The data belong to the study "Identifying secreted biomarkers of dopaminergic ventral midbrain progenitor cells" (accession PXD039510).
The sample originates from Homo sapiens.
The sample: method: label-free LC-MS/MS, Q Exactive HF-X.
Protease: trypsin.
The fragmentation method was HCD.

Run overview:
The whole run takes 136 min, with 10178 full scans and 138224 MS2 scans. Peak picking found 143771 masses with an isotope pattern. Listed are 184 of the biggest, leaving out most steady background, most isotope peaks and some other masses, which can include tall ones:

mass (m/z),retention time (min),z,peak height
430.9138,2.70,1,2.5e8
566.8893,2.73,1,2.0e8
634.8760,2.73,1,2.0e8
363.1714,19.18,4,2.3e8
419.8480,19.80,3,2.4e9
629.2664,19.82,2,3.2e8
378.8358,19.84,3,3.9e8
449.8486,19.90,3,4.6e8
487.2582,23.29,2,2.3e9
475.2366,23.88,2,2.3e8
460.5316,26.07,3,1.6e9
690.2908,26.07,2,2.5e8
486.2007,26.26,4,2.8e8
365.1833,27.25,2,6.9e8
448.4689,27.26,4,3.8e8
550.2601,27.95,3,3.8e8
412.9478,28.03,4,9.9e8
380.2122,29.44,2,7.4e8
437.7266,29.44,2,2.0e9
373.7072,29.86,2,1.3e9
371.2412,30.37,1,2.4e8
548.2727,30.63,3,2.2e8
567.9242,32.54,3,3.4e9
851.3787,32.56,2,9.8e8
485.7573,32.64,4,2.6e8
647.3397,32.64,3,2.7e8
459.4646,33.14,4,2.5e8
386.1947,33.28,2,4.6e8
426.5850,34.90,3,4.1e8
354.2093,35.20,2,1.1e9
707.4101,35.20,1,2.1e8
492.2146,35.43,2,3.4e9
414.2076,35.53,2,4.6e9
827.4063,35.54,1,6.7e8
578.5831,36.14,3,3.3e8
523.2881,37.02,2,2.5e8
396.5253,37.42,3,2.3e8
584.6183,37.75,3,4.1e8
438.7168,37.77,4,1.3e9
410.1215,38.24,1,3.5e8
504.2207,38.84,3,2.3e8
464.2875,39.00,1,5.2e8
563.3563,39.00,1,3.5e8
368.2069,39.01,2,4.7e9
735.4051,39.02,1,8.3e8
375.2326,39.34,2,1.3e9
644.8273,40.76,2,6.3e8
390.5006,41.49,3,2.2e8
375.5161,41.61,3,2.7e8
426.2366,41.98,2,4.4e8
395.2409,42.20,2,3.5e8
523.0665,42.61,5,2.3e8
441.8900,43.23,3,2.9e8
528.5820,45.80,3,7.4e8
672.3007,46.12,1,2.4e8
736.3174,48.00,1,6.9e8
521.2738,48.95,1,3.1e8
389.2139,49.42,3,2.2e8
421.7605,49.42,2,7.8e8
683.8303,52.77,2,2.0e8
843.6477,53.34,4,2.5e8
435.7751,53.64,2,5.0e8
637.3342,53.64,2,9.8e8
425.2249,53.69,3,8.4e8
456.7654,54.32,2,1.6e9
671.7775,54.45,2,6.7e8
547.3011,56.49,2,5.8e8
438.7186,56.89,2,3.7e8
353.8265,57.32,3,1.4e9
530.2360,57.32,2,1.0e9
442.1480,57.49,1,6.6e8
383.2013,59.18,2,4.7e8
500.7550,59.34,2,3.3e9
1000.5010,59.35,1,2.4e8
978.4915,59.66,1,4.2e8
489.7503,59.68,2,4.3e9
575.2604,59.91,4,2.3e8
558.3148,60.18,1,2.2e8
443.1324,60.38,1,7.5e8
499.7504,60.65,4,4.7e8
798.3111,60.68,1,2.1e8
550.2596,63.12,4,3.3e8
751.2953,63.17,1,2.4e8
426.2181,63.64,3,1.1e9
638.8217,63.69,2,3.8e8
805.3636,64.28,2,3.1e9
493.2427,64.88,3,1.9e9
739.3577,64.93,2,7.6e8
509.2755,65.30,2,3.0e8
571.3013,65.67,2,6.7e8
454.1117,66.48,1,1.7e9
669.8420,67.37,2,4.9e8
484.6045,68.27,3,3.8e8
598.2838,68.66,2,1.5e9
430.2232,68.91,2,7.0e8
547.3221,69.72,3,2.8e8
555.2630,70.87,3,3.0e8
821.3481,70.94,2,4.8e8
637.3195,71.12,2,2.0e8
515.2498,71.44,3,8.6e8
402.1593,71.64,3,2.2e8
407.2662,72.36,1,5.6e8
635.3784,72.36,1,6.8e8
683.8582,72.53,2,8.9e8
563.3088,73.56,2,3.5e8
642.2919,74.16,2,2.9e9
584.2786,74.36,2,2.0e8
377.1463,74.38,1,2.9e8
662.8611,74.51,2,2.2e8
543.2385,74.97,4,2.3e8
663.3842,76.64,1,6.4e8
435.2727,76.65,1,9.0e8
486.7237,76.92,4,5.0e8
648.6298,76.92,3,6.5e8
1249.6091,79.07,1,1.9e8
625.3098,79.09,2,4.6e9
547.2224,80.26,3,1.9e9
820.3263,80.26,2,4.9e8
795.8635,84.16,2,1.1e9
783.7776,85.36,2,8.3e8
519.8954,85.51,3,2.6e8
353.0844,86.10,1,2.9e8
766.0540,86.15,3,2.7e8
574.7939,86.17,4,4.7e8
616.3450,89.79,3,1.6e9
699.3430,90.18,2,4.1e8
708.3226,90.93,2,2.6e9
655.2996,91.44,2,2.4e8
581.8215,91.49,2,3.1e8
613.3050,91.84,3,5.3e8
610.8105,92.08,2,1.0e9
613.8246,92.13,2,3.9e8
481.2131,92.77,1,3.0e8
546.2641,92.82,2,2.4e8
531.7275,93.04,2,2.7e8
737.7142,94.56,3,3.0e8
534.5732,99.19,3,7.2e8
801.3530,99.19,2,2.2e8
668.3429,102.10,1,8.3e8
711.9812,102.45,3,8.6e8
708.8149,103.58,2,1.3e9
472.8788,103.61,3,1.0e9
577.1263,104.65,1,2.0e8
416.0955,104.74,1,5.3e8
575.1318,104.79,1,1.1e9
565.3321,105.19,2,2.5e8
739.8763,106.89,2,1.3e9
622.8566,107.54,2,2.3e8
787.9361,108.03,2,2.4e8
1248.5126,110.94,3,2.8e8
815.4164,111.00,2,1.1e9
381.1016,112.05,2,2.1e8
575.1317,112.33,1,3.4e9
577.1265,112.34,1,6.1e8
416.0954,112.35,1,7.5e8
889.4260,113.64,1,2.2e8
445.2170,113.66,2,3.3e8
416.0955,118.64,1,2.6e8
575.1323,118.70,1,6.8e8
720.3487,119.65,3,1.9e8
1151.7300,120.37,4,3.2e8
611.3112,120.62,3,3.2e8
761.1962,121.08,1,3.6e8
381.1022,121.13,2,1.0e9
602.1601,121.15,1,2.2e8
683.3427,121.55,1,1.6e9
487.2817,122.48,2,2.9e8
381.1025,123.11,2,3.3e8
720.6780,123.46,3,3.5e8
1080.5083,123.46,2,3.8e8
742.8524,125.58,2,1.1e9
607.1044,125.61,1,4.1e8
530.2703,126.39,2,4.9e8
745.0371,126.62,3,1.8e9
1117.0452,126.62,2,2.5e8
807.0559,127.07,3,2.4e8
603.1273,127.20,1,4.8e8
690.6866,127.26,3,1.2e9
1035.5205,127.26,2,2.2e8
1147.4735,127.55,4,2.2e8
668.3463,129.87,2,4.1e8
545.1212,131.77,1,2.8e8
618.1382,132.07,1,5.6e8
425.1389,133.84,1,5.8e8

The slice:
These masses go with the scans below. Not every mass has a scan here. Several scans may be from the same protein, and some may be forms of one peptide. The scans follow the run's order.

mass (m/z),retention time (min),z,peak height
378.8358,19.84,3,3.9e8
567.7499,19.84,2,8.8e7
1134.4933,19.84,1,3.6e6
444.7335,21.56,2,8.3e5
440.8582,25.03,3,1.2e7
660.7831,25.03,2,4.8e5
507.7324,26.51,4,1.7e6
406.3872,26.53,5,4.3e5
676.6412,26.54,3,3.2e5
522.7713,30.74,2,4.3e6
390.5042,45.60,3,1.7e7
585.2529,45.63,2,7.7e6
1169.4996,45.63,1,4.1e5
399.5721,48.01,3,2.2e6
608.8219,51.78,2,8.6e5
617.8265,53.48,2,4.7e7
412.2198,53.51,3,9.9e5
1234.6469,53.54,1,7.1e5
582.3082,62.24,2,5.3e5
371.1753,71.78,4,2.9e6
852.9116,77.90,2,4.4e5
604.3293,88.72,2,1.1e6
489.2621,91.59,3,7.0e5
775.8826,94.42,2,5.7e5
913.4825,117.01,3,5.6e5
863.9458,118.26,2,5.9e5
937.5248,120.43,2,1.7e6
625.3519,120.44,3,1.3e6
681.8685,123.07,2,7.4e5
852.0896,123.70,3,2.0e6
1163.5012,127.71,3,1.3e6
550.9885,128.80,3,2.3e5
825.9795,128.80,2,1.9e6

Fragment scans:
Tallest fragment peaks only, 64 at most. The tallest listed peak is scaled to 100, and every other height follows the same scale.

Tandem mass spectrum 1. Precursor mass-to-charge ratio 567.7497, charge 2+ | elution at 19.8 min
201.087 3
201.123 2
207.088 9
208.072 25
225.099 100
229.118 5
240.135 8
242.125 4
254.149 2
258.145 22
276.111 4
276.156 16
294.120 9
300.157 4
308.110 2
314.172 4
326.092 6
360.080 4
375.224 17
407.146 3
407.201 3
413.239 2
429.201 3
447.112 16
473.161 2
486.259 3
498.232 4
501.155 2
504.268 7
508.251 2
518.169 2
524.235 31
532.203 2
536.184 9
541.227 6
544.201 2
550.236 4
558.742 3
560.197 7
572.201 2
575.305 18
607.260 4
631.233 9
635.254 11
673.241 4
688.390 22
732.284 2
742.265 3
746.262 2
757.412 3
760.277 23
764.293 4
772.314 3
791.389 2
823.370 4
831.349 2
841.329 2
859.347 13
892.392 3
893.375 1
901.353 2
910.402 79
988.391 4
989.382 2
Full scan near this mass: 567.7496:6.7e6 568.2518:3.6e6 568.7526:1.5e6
Best candidate: SHC[Cysteinyl]IAEVEK (confidence 0.90)
Explained peaks:
| m/z | ion |
|---|---|
| 225.099 | b2 |
| 910.402 | y7 |
| 524.235 | y8²⁺ |
| 760.277 | b6 |
| 258.145 | y2-H2O |
| 688.390 | y6 |
| 575.305 | y5 |
| 375.224 | y3 |
| 276.156 | y2 |
| 447.112 | b3 |
| 859.347 | b7 |
| 536.184 | int C[Cysteinyl]IAE |
| 631.233 | b5 |
| 207.088 | b2-H2O |
| 560.197 | b4 |
| 504.268 | y4 |
| 229.118 | int EV |
| 300.157 | int AEV |
| 988.391 | b8 |
| 360.080 | int HC[Cysteinyl] |
| 314.172 | int IAE |
| 201.087 | int AE |
| 429.201 | int AEVE |
| 407.146 | int C[Cysteinyl]IA |
| 486.259 | y4-H2O |
| 892.392 | y7-H2O |
| 558.742 | prec-H2O²⁺ |
| 742.265 | b6-H2O |
| 413.239 | int IAEV |
| 831.349 | a7 |
| 532.203 | a4 |
| 841.329 | b7-H2O |
| 732.284 | a6 |
| 201.123 | int EV-CO |
| 544.201 | int HC[Cysteinyl]IA |
| 893.375 | y7-NH3 |

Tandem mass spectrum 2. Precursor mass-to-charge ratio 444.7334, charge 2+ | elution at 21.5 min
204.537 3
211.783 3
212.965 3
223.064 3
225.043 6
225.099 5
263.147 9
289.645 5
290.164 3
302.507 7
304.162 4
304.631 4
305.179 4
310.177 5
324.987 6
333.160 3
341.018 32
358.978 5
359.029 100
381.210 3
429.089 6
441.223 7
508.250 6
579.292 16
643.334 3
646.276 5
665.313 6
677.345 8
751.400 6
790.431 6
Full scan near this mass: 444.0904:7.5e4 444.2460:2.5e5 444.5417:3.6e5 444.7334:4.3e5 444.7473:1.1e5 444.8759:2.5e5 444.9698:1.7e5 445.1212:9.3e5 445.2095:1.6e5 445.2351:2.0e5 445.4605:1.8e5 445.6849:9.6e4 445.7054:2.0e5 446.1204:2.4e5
Best candidate: HGLAEAYK (confidence 0.90)
Explained peaks:
| m/z | ion |
|---|---|
| 579.292 | b6 |
| 677.345 | y6-NH3 |
| 751.400 | y7 |
| 508.250 | b5 |
| 310.177 | y2 |
| 290.164 | b3-H2O |
| 381.210 | y3 |

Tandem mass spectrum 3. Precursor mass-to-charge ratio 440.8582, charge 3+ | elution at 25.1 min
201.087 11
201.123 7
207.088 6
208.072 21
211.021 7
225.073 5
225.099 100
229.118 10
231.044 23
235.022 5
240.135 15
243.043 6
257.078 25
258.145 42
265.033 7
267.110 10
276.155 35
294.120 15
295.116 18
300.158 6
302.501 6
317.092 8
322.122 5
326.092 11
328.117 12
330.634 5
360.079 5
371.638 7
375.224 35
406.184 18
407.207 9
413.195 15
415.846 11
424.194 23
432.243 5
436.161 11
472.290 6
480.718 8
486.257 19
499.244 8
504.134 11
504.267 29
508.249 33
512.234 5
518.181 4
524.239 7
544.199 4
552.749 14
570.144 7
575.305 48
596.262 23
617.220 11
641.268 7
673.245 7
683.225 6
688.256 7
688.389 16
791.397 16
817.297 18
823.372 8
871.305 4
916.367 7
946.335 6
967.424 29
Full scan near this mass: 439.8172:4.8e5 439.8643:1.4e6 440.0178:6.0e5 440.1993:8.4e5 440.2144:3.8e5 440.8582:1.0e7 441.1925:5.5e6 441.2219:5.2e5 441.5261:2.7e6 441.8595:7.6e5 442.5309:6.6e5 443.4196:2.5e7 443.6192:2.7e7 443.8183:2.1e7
Against scan 1, the neutral mass is about 186.07 Da heavier. The peaks in common include scan 1's b2, y2, y3, y4, y5 and y6. Moved by the same mass: scan 1's b5 to 817.297, b6 to 946.335.
Best candidate: SHC[Glutathione]IAEVEK (confidence 0.90)
Explained peaks:
| m/z | ion |
|---|---|
| 225.099 | b2 |
| 575.305 | y5 |
| 258.145 | y2-H2O |
| 276.155 | y2 |
| 375.224 | y3 |
| 504.267 | y4 |
| 486.257 | y4-H2O |
| 817.297 | b5 |
| 688.389 | y6 |
| 317.092 | b3²⁺ |
| 207.088 | b2-H2O |
| 946.335 | b6 |
| 300.158 | int AEV |

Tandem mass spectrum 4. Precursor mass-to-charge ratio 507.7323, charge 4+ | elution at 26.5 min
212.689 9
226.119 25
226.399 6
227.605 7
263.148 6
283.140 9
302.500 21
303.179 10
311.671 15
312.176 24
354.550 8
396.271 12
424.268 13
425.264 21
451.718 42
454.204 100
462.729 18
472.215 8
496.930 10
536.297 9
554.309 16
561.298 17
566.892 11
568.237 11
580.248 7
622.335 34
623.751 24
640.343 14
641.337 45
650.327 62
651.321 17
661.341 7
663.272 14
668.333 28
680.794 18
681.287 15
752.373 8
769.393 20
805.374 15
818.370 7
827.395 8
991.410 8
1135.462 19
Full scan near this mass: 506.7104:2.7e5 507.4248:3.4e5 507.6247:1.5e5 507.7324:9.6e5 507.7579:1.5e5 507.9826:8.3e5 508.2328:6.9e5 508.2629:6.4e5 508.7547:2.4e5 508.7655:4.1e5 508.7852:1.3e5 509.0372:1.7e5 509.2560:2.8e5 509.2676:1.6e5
Best candidate: EDARPVPQGSC[Cysteinyl]QSELHR (confidence 0.90)
Explained peaks:
| m/z | ion |
|---|---|
| 454.204 | y11³⁺ |
| 650.327 | b6-H2O |
| 641.337 | y5 |
| 668.333 | b6 |
| 226.119 | int PQ |
| 623.751 | y10-NH3²⁺ |
| 312.176 | y2 |
| 425.264 | y3 |
| 769.393 | y6 |
| 1135.462 | y9 |
| 680.794 | y11²⁺ |
| 651.321 | b6-NH3 |
| 554.309 | y4 |
| 640.343 | a6 |
| 424.268 | int ARPV |
| 568.237 | y9²⁺ |
| 536.297 | y4-H2O |
| 283.140 | int PQG |
| 991.410 | y7 |
| 472.215 | b4 |
| 752.373 | y6-NH3 |
| 227.605 | b4-H2O²⁺ |

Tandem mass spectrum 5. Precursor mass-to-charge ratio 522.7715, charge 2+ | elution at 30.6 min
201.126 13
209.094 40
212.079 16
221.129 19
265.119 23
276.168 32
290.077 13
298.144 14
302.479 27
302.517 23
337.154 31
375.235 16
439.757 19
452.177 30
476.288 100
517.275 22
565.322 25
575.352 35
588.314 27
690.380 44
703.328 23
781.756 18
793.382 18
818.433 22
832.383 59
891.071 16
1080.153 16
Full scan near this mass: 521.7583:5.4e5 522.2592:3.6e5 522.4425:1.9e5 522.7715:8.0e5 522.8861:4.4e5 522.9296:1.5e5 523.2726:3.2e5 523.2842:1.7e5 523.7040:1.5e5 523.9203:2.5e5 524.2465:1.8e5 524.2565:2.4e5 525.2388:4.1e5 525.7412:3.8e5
Best candidate: EPQDVTVTR (confidence 0.99)
Explained peaks:
| m/z | ion |
|---|---|
| 476.288 | y4 |
| 690.380 | y6 |
| 209.094 | b2-H2O |
| 575.352 | y5 |
| 276.168 | y2 |
| 337.154 | b3-H2O |
| 452.177 | b4-H2O |
| 818.433 | y7 |
| 375.235 | y3 |
| 201.126 | int VT |

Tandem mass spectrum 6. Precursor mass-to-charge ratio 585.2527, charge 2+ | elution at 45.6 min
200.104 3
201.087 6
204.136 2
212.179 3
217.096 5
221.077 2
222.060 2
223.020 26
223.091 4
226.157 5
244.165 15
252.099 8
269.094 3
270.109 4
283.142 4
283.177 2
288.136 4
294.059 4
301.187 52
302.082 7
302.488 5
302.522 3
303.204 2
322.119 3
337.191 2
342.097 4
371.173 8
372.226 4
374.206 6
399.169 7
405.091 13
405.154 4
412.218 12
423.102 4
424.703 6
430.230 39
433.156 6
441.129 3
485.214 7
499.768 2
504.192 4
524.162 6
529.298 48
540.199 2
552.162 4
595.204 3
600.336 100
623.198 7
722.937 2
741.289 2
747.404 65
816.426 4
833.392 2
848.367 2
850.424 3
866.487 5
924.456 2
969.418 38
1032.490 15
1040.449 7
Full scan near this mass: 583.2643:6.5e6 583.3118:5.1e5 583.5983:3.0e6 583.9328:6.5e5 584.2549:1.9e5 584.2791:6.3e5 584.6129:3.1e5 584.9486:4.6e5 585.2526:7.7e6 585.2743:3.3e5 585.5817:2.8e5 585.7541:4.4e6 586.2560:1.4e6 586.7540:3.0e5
Best candidate: EAC[Cysteinyl]FAVEGPK (confidence 0.90)
Explained peaks:
| m/z | ion |
|---|---|
| 600.336 | y6 |
| 747.404 | y7 |
| 301.187 | y3 |
| 529.298 | y5 |
| 430.230 | y4 |
| 969.418 | y8 |
| 244.165 | y2 |
| 405.091 | b3-H2O |
| 412.218 | y4-H2O |
| 485.214 | y8²⁺ |
| 623.198 | b5-H2O |
| 1040.449 | y9 |
| 201.087 | b2 |
| 374.206 | y7²⁺ |
| 226.157 | y2-H2O |
| 552.162 | b4-H2O |
| 423.102 | b3 |
| 294.059 | int AC[Cysteinyl] |
| 441.129 | int AC[Cysteinyl]F |
| 540.199 | int C[Cysteinyl]FAV |
| 283.177 | y3-H2O |

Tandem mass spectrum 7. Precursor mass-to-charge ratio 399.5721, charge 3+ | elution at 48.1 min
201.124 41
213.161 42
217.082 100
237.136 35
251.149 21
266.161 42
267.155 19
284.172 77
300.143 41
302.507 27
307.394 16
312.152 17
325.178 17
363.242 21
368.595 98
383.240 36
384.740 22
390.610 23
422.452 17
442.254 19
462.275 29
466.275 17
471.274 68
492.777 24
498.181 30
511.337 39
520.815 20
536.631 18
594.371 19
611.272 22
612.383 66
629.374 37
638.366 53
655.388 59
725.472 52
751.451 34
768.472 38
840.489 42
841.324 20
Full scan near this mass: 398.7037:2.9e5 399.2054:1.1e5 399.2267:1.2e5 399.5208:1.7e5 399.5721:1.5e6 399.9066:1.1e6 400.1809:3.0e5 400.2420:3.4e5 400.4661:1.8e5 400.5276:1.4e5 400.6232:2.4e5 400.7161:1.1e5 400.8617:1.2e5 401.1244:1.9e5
Best candidate: LVTDLTK[Carbamyl]VHK (confidence 0.30)
Explained peaks:
| m/z | ion |
|---|---|
| 284.172 | y2 |
| 655.388 | y5 |
| 638.366 | y5-NH3 |
| 266.161 | y2-H2O |
| 213.161 | b2 |
| 768.472 | y6 |
| 383.240 | y3 |
| 751.451 | y6-NH3 |
| 492.777 | y8²⁺ |
| 384.740 | y6²⁺ |
| 442.254 | y7²⁺ |

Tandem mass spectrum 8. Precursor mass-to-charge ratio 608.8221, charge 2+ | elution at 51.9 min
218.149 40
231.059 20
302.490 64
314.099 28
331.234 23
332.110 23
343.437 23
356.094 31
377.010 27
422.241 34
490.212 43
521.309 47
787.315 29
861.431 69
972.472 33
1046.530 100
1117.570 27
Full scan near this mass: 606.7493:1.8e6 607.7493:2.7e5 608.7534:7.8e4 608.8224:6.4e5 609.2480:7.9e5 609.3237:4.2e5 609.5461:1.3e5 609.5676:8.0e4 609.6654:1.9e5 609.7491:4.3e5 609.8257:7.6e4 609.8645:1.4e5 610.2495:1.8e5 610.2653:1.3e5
Best candidate: VAGQD[Dehydrated]GSVVQFK (confidence 0.25); else VAGQDGS[Dehydrated]VVQFK (confidence 0.10)
The peaks do not settle the modification site.
Explained peaks, taking the likeliest candidate:
| m/z | ion |
|---|---|
| 1046.530 | y10 |
| 521.309 | y4 |
| 422.241 | y3 |
| 972.472 | y9-NH3 |
| 1117.570 | y11 |

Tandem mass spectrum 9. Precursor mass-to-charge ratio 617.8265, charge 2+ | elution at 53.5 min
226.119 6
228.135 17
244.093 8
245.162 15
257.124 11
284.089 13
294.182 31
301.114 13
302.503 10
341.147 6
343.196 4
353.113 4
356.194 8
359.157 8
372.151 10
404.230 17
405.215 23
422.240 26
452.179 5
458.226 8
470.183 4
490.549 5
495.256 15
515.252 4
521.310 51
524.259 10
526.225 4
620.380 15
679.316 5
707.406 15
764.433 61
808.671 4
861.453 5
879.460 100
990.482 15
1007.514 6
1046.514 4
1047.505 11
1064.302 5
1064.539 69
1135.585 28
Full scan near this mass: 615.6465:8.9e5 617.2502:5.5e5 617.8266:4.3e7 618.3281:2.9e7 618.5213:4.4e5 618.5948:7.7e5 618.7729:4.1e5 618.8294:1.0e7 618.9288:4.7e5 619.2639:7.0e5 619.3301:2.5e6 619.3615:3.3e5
Best candidate: VAGQDGSVVQFK (confidence 0.99)
Explained peaks:
| m/z | ion |
|---|---|
| 879.460 | y8 |
| 1064.539 | y10 |
| 764.433 | y7 |
| 521.310 | y4 |
| 294.182 | y2 |
| 1135.585 | y11 |
| 422.240 | y3 |
| 405.215 | y3-NH3 |
| 228.135 | b3 |
| 404.230 | y3-H2O |
| 495.256 | y9-H2O²⁺ |
| 707.406 | y6 |
| 620.380 | y5 |
| 990.482 | y9-NH3 |
| 301.114 | int GQD |
| 1047.505 | y10-NH3 |
| 257.124 | int AGQ |
| 524.259 | y10-NH3²⁺ |
| 372.151 | int AGQD |
| 359.157 | int DGSV |
| 356.194 | b4 |
| 244.093 | int QD |
| 1007.514 | y9 |
| 861.453 | y8-H2O |
| 343.196 | int GSVV |

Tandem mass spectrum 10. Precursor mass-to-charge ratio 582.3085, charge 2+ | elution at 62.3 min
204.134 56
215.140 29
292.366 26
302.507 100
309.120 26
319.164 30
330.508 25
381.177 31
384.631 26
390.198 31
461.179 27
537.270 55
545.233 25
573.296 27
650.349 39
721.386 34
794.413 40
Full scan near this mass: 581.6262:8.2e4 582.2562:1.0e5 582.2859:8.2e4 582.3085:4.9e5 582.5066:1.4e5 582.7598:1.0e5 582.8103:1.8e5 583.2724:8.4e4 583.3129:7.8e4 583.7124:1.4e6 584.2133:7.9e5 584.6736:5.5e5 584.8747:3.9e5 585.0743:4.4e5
Best candidate: QTNVALFADGK (confidence 0.99)
Explained peaks:
| m/z | ion |
|---|---|
| 204.134 | y2 |
| 537.270 | y5 |
| 650.349 | y6 |
| 721.386 | y7 |
| 390.198 | y4 |
| 319.164 | y3 |
| 573.296 | prec-H2O²⁺ |

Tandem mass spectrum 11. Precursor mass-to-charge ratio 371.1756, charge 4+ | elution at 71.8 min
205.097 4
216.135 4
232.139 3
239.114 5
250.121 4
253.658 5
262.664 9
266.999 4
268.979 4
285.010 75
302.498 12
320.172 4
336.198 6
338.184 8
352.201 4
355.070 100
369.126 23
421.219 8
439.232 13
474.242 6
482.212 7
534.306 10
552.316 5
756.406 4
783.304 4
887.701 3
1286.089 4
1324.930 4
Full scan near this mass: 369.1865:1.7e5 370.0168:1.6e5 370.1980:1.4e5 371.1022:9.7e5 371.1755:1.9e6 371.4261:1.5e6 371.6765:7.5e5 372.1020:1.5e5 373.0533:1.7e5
Best candidate: SLHTLFGDELC[Cysteinyl]K (confidence 0.90)
Explained peaks:
| m/z | ion |
|---|---|
| 369.126 | y2 |
| 439.232 | b4 |
| 534.306 | b5-H2O |
| 421.219 | b4-H2O |
| 338.184 | b3 |
| 482.212 | y3 |
| 552.316 | b5 |
| 756.406 | b7 |
| 352.201 | int LHT |
| 783.304 | y6 |
| 320.172 | b3-H2O |

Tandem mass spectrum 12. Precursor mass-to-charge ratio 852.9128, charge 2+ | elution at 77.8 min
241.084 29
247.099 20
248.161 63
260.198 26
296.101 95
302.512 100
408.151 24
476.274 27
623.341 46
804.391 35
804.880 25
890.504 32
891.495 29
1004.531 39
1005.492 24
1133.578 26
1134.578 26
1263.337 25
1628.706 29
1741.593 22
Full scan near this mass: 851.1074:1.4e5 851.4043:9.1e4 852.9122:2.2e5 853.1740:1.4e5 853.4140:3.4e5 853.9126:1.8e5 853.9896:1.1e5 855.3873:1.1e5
Best candidate: EEGQQENGPIFLDTK (confidence 0.90)
Explained peaks:
| m/z | ion |
|---|---|
| 248.161 | y2 |
| 623.341 | y5 |
| 1004.531 | y9 |
| 890.504 | y8 |
| 241.084 | b2-H2O |
| 476.274 | y4 |
| 1134.578 | y10 isotope |
| 1133.578 | y10 |

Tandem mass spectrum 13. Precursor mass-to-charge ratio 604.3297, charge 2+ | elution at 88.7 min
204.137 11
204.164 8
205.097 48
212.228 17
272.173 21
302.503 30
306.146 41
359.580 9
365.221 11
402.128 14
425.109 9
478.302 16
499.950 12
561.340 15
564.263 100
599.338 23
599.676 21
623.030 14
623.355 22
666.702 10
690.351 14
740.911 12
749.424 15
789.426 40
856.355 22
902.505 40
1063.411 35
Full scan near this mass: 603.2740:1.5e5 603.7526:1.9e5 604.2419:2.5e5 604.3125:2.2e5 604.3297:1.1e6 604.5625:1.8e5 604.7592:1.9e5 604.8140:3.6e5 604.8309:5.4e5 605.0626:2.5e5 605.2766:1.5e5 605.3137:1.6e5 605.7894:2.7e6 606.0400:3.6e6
Best candidate: ISSHPPAVITW (confidence 0.85)
Explained peaks:
| m/z | ion |
|---|---|
| 205.097 | y1 |
| 306.146 | y2 |
| 789.426 | b8 |
| 902.505 | b9 |
| 478.302 | int PPAVI |
| 690.351 | b7 |
| 365.221 | int PPAV |

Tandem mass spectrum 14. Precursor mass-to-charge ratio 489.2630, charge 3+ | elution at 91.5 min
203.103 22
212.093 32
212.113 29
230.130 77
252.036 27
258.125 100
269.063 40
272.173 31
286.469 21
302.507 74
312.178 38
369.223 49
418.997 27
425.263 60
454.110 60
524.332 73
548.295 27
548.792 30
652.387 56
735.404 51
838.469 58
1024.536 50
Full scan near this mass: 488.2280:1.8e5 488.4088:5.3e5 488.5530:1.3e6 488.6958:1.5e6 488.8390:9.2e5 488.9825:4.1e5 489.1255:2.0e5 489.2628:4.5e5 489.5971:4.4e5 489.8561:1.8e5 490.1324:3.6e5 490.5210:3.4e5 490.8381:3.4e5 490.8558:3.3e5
Best candidate: AWIAGEWQVLHR (confidence 0.99)
Explained peaks:
| m/z | ion |
|---|---|
| 258.125 | b2 |
| 230.130 | a2 |
| 524.332 | y4 |
| 425.263 | y3 |
| 838.469 | y6 |
| 652.387 | y5 |
| 1024.536 | y8 |
| 312.178 | y2 |
| 548.792 | y9²⁺ isotope |
| 548.295 | y9²⁺ |

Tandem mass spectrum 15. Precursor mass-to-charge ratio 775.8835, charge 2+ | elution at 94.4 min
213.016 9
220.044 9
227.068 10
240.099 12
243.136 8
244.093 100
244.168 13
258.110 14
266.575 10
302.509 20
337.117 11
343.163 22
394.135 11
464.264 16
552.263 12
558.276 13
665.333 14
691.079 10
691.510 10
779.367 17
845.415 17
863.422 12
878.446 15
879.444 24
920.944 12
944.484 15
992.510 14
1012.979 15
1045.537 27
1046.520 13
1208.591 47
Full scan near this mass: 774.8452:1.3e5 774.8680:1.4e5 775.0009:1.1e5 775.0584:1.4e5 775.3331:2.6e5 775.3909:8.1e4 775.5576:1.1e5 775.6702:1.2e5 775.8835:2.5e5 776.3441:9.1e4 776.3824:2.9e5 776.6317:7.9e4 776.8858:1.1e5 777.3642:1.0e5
Best candidate: DQVYTVNLNEMPK (confidence 0.99)
Explained peaks:
| m/z | ion |
|---|---|
| 244.093 | b2 |
| 1208.591 | y10 |
| 1045.537 | y9 |
| 343.163 | b3 |
| 845.415 | y7 |
| 944.484 | y8 |
| 244.168 | y2 |
| 227.068 | b2-NH3 |

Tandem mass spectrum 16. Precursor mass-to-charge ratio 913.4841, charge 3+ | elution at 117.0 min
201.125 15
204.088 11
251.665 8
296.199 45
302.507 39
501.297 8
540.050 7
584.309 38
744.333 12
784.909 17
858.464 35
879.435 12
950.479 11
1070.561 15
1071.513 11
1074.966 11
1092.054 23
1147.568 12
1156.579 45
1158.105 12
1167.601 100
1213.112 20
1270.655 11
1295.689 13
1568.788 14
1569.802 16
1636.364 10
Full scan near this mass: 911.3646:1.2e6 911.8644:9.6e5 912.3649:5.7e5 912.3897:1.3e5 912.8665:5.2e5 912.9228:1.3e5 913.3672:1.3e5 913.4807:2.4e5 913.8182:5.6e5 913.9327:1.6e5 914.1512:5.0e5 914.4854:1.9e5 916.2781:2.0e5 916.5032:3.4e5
Best candidate: VTLIEDDTALVSWKPPDGPETVVTR (confidence 0.90)
Explained peaks:
| m/z | ion |
|---|---|
| 1167.601 | y11 |
| 1156.579 | y21²⁺ |
| 296.199 | b3-H2O |
| 584.309 | y11²⁺ |
| 858.464 | y8 |
| 1092.054 | y20²⁺ |
| 1213.112 | y22²⁺ |
| 784.909 | y14²⁺ |
| 1569.802 | y14 isotope |
| 201.125 | b2 |
| 1070.561 | y10 |
| 1568.788 | y14 |
| 1295.689 | y12 |
| 1147.568 | y21-H2O²⁺ |

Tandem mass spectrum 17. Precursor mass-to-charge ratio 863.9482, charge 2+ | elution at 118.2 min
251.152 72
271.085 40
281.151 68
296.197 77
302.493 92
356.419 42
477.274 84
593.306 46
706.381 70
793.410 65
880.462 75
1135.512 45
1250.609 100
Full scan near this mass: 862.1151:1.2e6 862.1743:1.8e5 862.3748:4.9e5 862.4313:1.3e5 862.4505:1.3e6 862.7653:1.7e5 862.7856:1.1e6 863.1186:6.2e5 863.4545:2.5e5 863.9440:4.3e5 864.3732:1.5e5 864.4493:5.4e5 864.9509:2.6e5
Best candidate: LHVDQLSSPWSPVVY (confidence 0.99)
Explained peaks:
| m/z | ion |
|---|---|
| 1250.609 | b11 |
| 477.274 | y4 |
| 296.197 | int PVV |
| 880.462 | b8 |
| 251.152 | b2 |
| 706.381 | b6 |
| 281.151 | y2 |
| 793.410 | b7 |
| 593.306 | b5 |

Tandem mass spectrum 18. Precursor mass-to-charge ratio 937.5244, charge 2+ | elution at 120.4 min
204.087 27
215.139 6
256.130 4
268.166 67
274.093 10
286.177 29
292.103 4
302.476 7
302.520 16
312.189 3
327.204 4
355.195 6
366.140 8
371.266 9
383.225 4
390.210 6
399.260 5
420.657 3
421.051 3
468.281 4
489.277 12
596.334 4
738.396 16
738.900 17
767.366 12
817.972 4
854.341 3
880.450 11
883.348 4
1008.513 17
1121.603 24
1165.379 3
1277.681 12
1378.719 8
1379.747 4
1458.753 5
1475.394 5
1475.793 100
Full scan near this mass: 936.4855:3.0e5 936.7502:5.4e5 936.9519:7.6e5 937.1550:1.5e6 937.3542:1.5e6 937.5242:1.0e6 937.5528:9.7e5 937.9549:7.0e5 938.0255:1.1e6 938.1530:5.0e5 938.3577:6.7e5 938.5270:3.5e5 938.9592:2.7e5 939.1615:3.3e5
Best candidate: ITALPTGVLQIYDVSQR (confidence 0.99)
Explained peaks:
| m/z | ion |
|---|---|
| 1475.793 | y13 |
| 268.166 | b3-H2O |
| 286.177 | b3 |
| 1121.603 | y9 |
| 738.900 | y13²⁺ isotope |
| 1008.513 | y8 |
| 738.396 | y13²⁺ |
| 489.277 | y4 |
| 1277.681 | y11 |
| 767.366 | y6 |
| 880.450 | y7 |
| 371.266 | a4 |
| 1378.719 | y12 |
| 390.210 | y3 |
| 355.195 | int PTGV |
| 215.139 | b2 |
| 399.260 | b4 |
| 1458.753 | y13-NH3 |
| 256.130 | int PTG |
| 468.281 | int PTGVL |
| 383.225 | int TALP |
| 312.189 | int LPT |

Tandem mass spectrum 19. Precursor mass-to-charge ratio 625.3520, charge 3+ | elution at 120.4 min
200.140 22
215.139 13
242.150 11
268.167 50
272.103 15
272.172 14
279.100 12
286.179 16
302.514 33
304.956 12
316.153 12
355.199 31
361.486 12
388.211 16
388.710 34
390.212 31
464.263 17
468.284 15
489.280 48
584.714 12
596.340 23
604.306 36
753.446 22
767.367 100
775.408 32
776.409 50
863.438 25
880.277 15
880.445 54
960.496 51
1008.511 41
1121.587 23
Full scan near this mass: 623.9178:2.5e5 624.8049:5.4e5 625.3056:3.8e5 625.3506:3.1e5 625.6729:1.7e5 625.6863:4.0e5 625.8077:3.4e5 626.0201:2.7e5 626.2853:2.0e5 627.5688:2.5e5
The same neutral mass as scan 18, at another charge and at about the same time. The peaks in common include that scan's b2, b3, y3, y4, y6, y7, y8 and y9.
Best candidate: ITALPTGVLQIYDVSQR (confidence 0.99)
Explained peaks:
| m/z | ion |
|---|---|
| 767.367 | y6 |
| 880.445 | y7 |
| 268.167 | b3-H2O |
| 489.280 | y4 |
| 1008.511 | y8 |
| 604.306 | y5 |
| 355.199 | int PTGV |
| 390.212 | y3 |
| 863.438 | y7-NH3 |
| 1121.587 | y9 |
| 596.340 | int PTGVLQ |
| 753.446 | b8 |
| 286.179 | b3 |
| 468.284 | int PTGVL |
| 215.139 | b2 |
| 279.100 | int YD |
| 242.150 | int LQ |

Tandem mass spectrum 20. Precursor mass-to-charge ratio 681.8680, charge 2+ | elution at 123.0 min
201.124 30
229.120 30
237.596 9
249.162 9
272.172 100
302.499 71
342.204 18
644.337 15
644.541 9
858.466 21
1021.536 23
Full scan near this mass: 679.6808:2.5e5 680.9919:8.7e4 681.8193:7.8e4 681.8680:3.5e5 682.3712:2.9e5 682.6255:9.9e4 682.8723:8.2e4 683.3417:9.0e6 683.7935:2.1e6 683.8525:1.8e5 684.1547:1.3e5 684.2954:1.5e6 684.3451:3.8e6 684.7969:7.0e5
Best candidate: DLLYTLSGLDPR (confidence 0.90)
Explained peaks:
| m/z | ion |
|---|---|
| 272.172 | y2 |
| 229.120 | b2 |
| 201.124 | a2 |
| 1021.536 | y9 |
| 858.466 | y8 |
| 342.204 | b3 |
| 644.337 | y6 |

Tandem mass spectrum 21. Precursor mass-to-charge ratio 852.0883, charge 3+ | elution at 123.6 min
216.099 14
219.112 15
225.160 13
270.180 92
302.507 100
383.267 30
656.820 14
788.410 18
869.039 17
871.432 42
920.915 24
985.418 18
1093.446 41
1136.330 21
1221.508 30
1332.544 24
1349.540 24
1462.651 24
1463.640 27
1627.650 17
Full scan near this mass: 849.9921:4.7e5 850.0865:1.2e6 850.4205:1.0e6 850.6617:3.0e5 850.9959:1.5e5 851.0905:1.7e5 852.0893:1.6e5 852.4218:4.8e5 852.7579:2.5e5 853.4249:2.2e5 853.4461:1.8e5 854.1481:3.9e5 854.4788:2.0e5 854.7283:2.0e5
Best candidate: GLVLIAFSQYLQQC[Cysteinyl]PFDEHVK (confidence 0.40)
Explained peaks:
| m/z | ion |
|---|---|
| 270.180 | b3 |
| 871.432 | y7 |
| 1093.446 | y8 |
| 1221.508 | y9 |
| 383.267 | b4 |
| 920.915 | y14²⁺ |
| 1462.651 | y11 |
| 1332.544 | y10-NH3 |
| 219.112 | int AF |
| 216.099 | int SQ |

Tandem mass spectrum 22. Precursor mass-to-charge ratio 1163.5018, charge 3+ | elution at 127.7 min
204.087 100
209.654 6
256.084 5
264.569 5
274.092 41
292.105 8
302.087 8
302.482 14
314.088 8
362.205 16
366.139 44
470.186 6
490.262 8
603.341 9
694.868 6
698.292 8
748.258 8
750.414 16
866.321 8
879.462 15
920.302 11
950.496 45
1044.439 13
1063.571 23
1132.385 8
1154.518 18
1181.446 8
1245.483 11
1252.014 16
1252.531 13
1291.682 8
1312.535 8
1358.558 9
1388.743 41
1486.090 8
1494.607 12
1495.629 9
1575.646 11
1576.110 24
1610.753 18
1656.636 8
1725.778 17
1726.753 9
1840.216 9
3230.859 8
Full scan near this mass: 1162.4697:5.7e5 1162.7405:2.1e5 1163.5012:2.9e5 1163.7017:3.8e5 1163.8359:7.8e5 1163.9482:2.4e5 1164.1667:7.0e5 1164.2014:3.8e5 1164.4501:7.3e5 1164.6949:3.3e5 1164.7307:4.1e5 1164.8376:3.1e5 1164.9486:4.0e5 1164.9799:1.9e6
Best candidate: GFSDEDNTWEPEENLDC[Cysteinyl]PDLIAEFLQSQK (confidence 0.40)
Explained peaks:
| m/z | ion |
|---|---|
| 950.496 | y8 |
| 1388.743 | y12 |
| 1063.571 | y9 |
| 1610.753 | y13 |
| 1154.518 | y19²⁺ |
| 1725.778 | y14 |
| 362.205 | y3 |
| 750.414 | y6 |
| 879.462 | y7 |
| 603.341 | y5 |
| 1291.682 | y11 |
| 866.321 | b8 |
| 490.262 | y4 |
| 1181.446 | b10 |
| 470.186 | int PEEN |
| 694.868 | y12²⁺ |

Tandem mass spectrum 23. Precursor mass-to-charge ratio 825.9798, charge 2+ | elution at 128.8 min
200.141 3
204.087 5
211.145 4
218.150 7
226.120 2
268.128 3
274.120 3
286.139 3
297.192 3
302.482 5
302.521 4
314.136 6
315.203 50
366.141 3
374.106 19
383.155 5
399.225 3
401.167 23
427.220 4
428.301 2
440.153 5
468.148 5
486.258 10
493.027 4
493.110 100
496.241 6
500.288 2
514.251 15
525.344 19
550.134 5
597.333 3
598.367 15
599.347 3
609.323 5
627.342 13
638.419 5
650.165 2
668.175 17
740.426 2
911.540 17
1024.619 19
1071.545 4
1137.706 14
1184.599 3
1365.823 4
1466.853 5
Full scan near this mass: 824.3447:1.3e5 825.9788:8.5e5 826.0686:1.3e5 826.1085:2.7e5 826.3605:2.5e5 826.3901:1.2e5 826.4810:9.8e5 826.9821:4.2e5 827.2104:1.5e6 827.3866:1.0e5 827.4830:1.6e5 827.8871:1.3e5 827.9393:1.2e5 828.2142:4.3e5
Best candidate: SPTDILISWLPIPAK (confidence 0.99)
Explained peaks:
| m/z | ion |
|---|---|
| 315.203 | y3 |
| 401.167 | b4 |
| 525.344 | y5 |
| 1024.619 | y9 |
| 911.540 | y8 |
| 514.251 | b5 |
| 1137.706 | y10 |
| 627.342 | b6 |
| 486.258 | a5 |
| 218.150 | y2 |
| 314.136 | int PTD |
| 496.241 | b5-H2O |
| 609.323 | b6-H2O |
| 1466.853 | y13 |
| 383.155 | b4-H2O |
| 638.419 | y6 |
| 1365.823 | y12 |
| 427.220 | int PTDI |
| 211.145 | int LP |
| 274.120 | int SW |
| 297.192 | y3-H2O |
| 200.141 | y2-H2O |
| 268.128 | b3-H2O |
| 286.139 | b3 |
| 500.288 | int LISW |
| 740.426 | b7 |

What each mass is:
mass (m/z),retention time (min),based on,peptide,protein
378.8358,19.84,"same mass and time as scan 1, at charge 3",SHC[Cysteinyl]IAEVEK,"ALB of Bos taurus, a contaminant"
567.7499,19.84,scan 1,SHC[Cysteinyl]IAEVEK,"ALB of Bos taurus, a contaminant"
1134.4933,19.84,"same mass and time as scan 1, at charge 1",SHC[Cysteinyl]IAEVEK,"ALB of Bos taurus, a contaminant"
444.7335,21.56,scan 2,HGLAEAYK,SEMA6D
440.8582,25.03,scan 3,SHC[Glutathione]IAEVEK,"ALB of Bos taurus, a contaminant"
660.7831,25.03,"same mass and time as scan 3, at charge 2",SHC[Glutathione]IAEVEK,"ALB of Bos taurus, a contaminant"
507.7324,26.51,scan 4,EDARPVPQGSC[Cysteinyl]QSELHR,IGFBP4
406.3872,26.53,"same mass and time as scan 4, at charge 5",EDARPVPQGSC[Cysteinyl]QSELHR,IGFBP4
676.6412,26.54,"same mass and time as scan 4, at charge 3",EDARPVPQGSC[Cysteinyl]QSELHR,IGFBP4
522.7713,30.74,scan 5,EPQDVTVTR,PRTG
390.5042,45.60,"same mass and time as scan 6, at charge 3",EAC[Cysteinyl]FAVEGPK,"ALB of Bos taurus, a contaminant"
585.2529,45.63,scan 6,EAC[Cysteinyl]FAVEGPK,"ALB of Bos taurus, a contaminant"
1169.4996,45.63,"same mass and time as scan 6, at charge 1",EAC[Cysteinyl]FAVEGPK,"ALB of Bos taurus, a contaminant"
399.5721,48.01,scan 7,LVTDLTK[Carbamyl]VHK (only a guess),"ALB of Bos taurus, a contaminant, if the peptide is right"
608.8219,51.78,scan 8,VAGQD[Dehydrated]GSVVQFK (only a guess),"SUMO3 (or a close relative), if the peptide is right"
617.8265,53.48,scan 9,VAGQDGSVVQFK,SUMO3 (or a close relative)
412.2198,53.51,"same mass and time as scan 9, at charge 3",VAGQDGSVVQFK,SUMO3 (or a close relative)
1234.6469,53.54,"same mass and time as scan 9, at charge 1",VAGQDGSVVQFK,SUMO3 (or a close relative)
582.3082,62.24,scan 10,QTNVALFADGK,SEMA6D
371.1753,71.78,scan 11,SLHTLFGDELC[Cysteinyl]K,"ALB of Bos taurus, a contaminant"
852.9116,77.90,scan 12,EEGQQENGPIFLDTK,PRTG
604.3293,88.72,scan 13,ISSHPPAVITW,PRTG
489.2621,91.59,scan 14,AWIAGEWQVLHR,PRTG
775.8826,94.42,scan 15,DQVYTVNLNEMPK,SEMA6D
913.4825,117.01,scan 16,VTLIEDDTALVSWKPPDGPETVVTR,PRTG
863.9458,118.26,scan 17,LHVDQLSSPWSPVVY,PRTG
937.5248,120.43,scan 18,ITALPTGVLQIYDVSQR,PRTG
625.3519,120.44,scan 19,ITALPTGVLQIYDVSQR,PRTG
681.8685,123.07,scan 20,DLLYTLSGLDPR,PRTG
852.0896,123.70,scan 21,GLVLIAFSQYLQQC[Cysteinyl]PFDEHVK (only a guess),"ALB of Bos taurus, a contaminant, if the peptide is right"
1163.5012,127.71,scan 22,GFSDEDNTWEPEENLDC[Cysteinyl]PDLIAEFLQSQK (only a guess),"CBX1, if the peptide is right"
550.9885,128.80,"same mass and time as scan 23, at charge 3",SPTDILISWLPIPAK,PRTG
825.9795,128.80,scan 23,SPTDILISWLPIPAK,PRTG

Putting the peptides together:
- Scans 1, 3, 6 and 11: 3 peptides of Albumin (ALB, P02769, Bos taurus), a common contaminant. These scans cover residues 89-100, 310-318 and 588-597 of its 607 residues. Scans 7 and 21 may belong here too.
- Scans 2, 10 and 15: 3 peptides of Semaphorin-6D (SEMA6D, Q8NFY4). These scans cover residues 75-87, 172-182 and 373-380 of its 1073 residues.
- Scans 5, 12, 13, 14, 16, 17, 18, 19, 20 and 23: 9 peptides of Protogenin (PRTG, Q2VWP7). These scans cover residues 44-52, 158-168, 182-198, 529-543, 657-683, 797-811, 828-852 and 862-873 of its 1150 residues.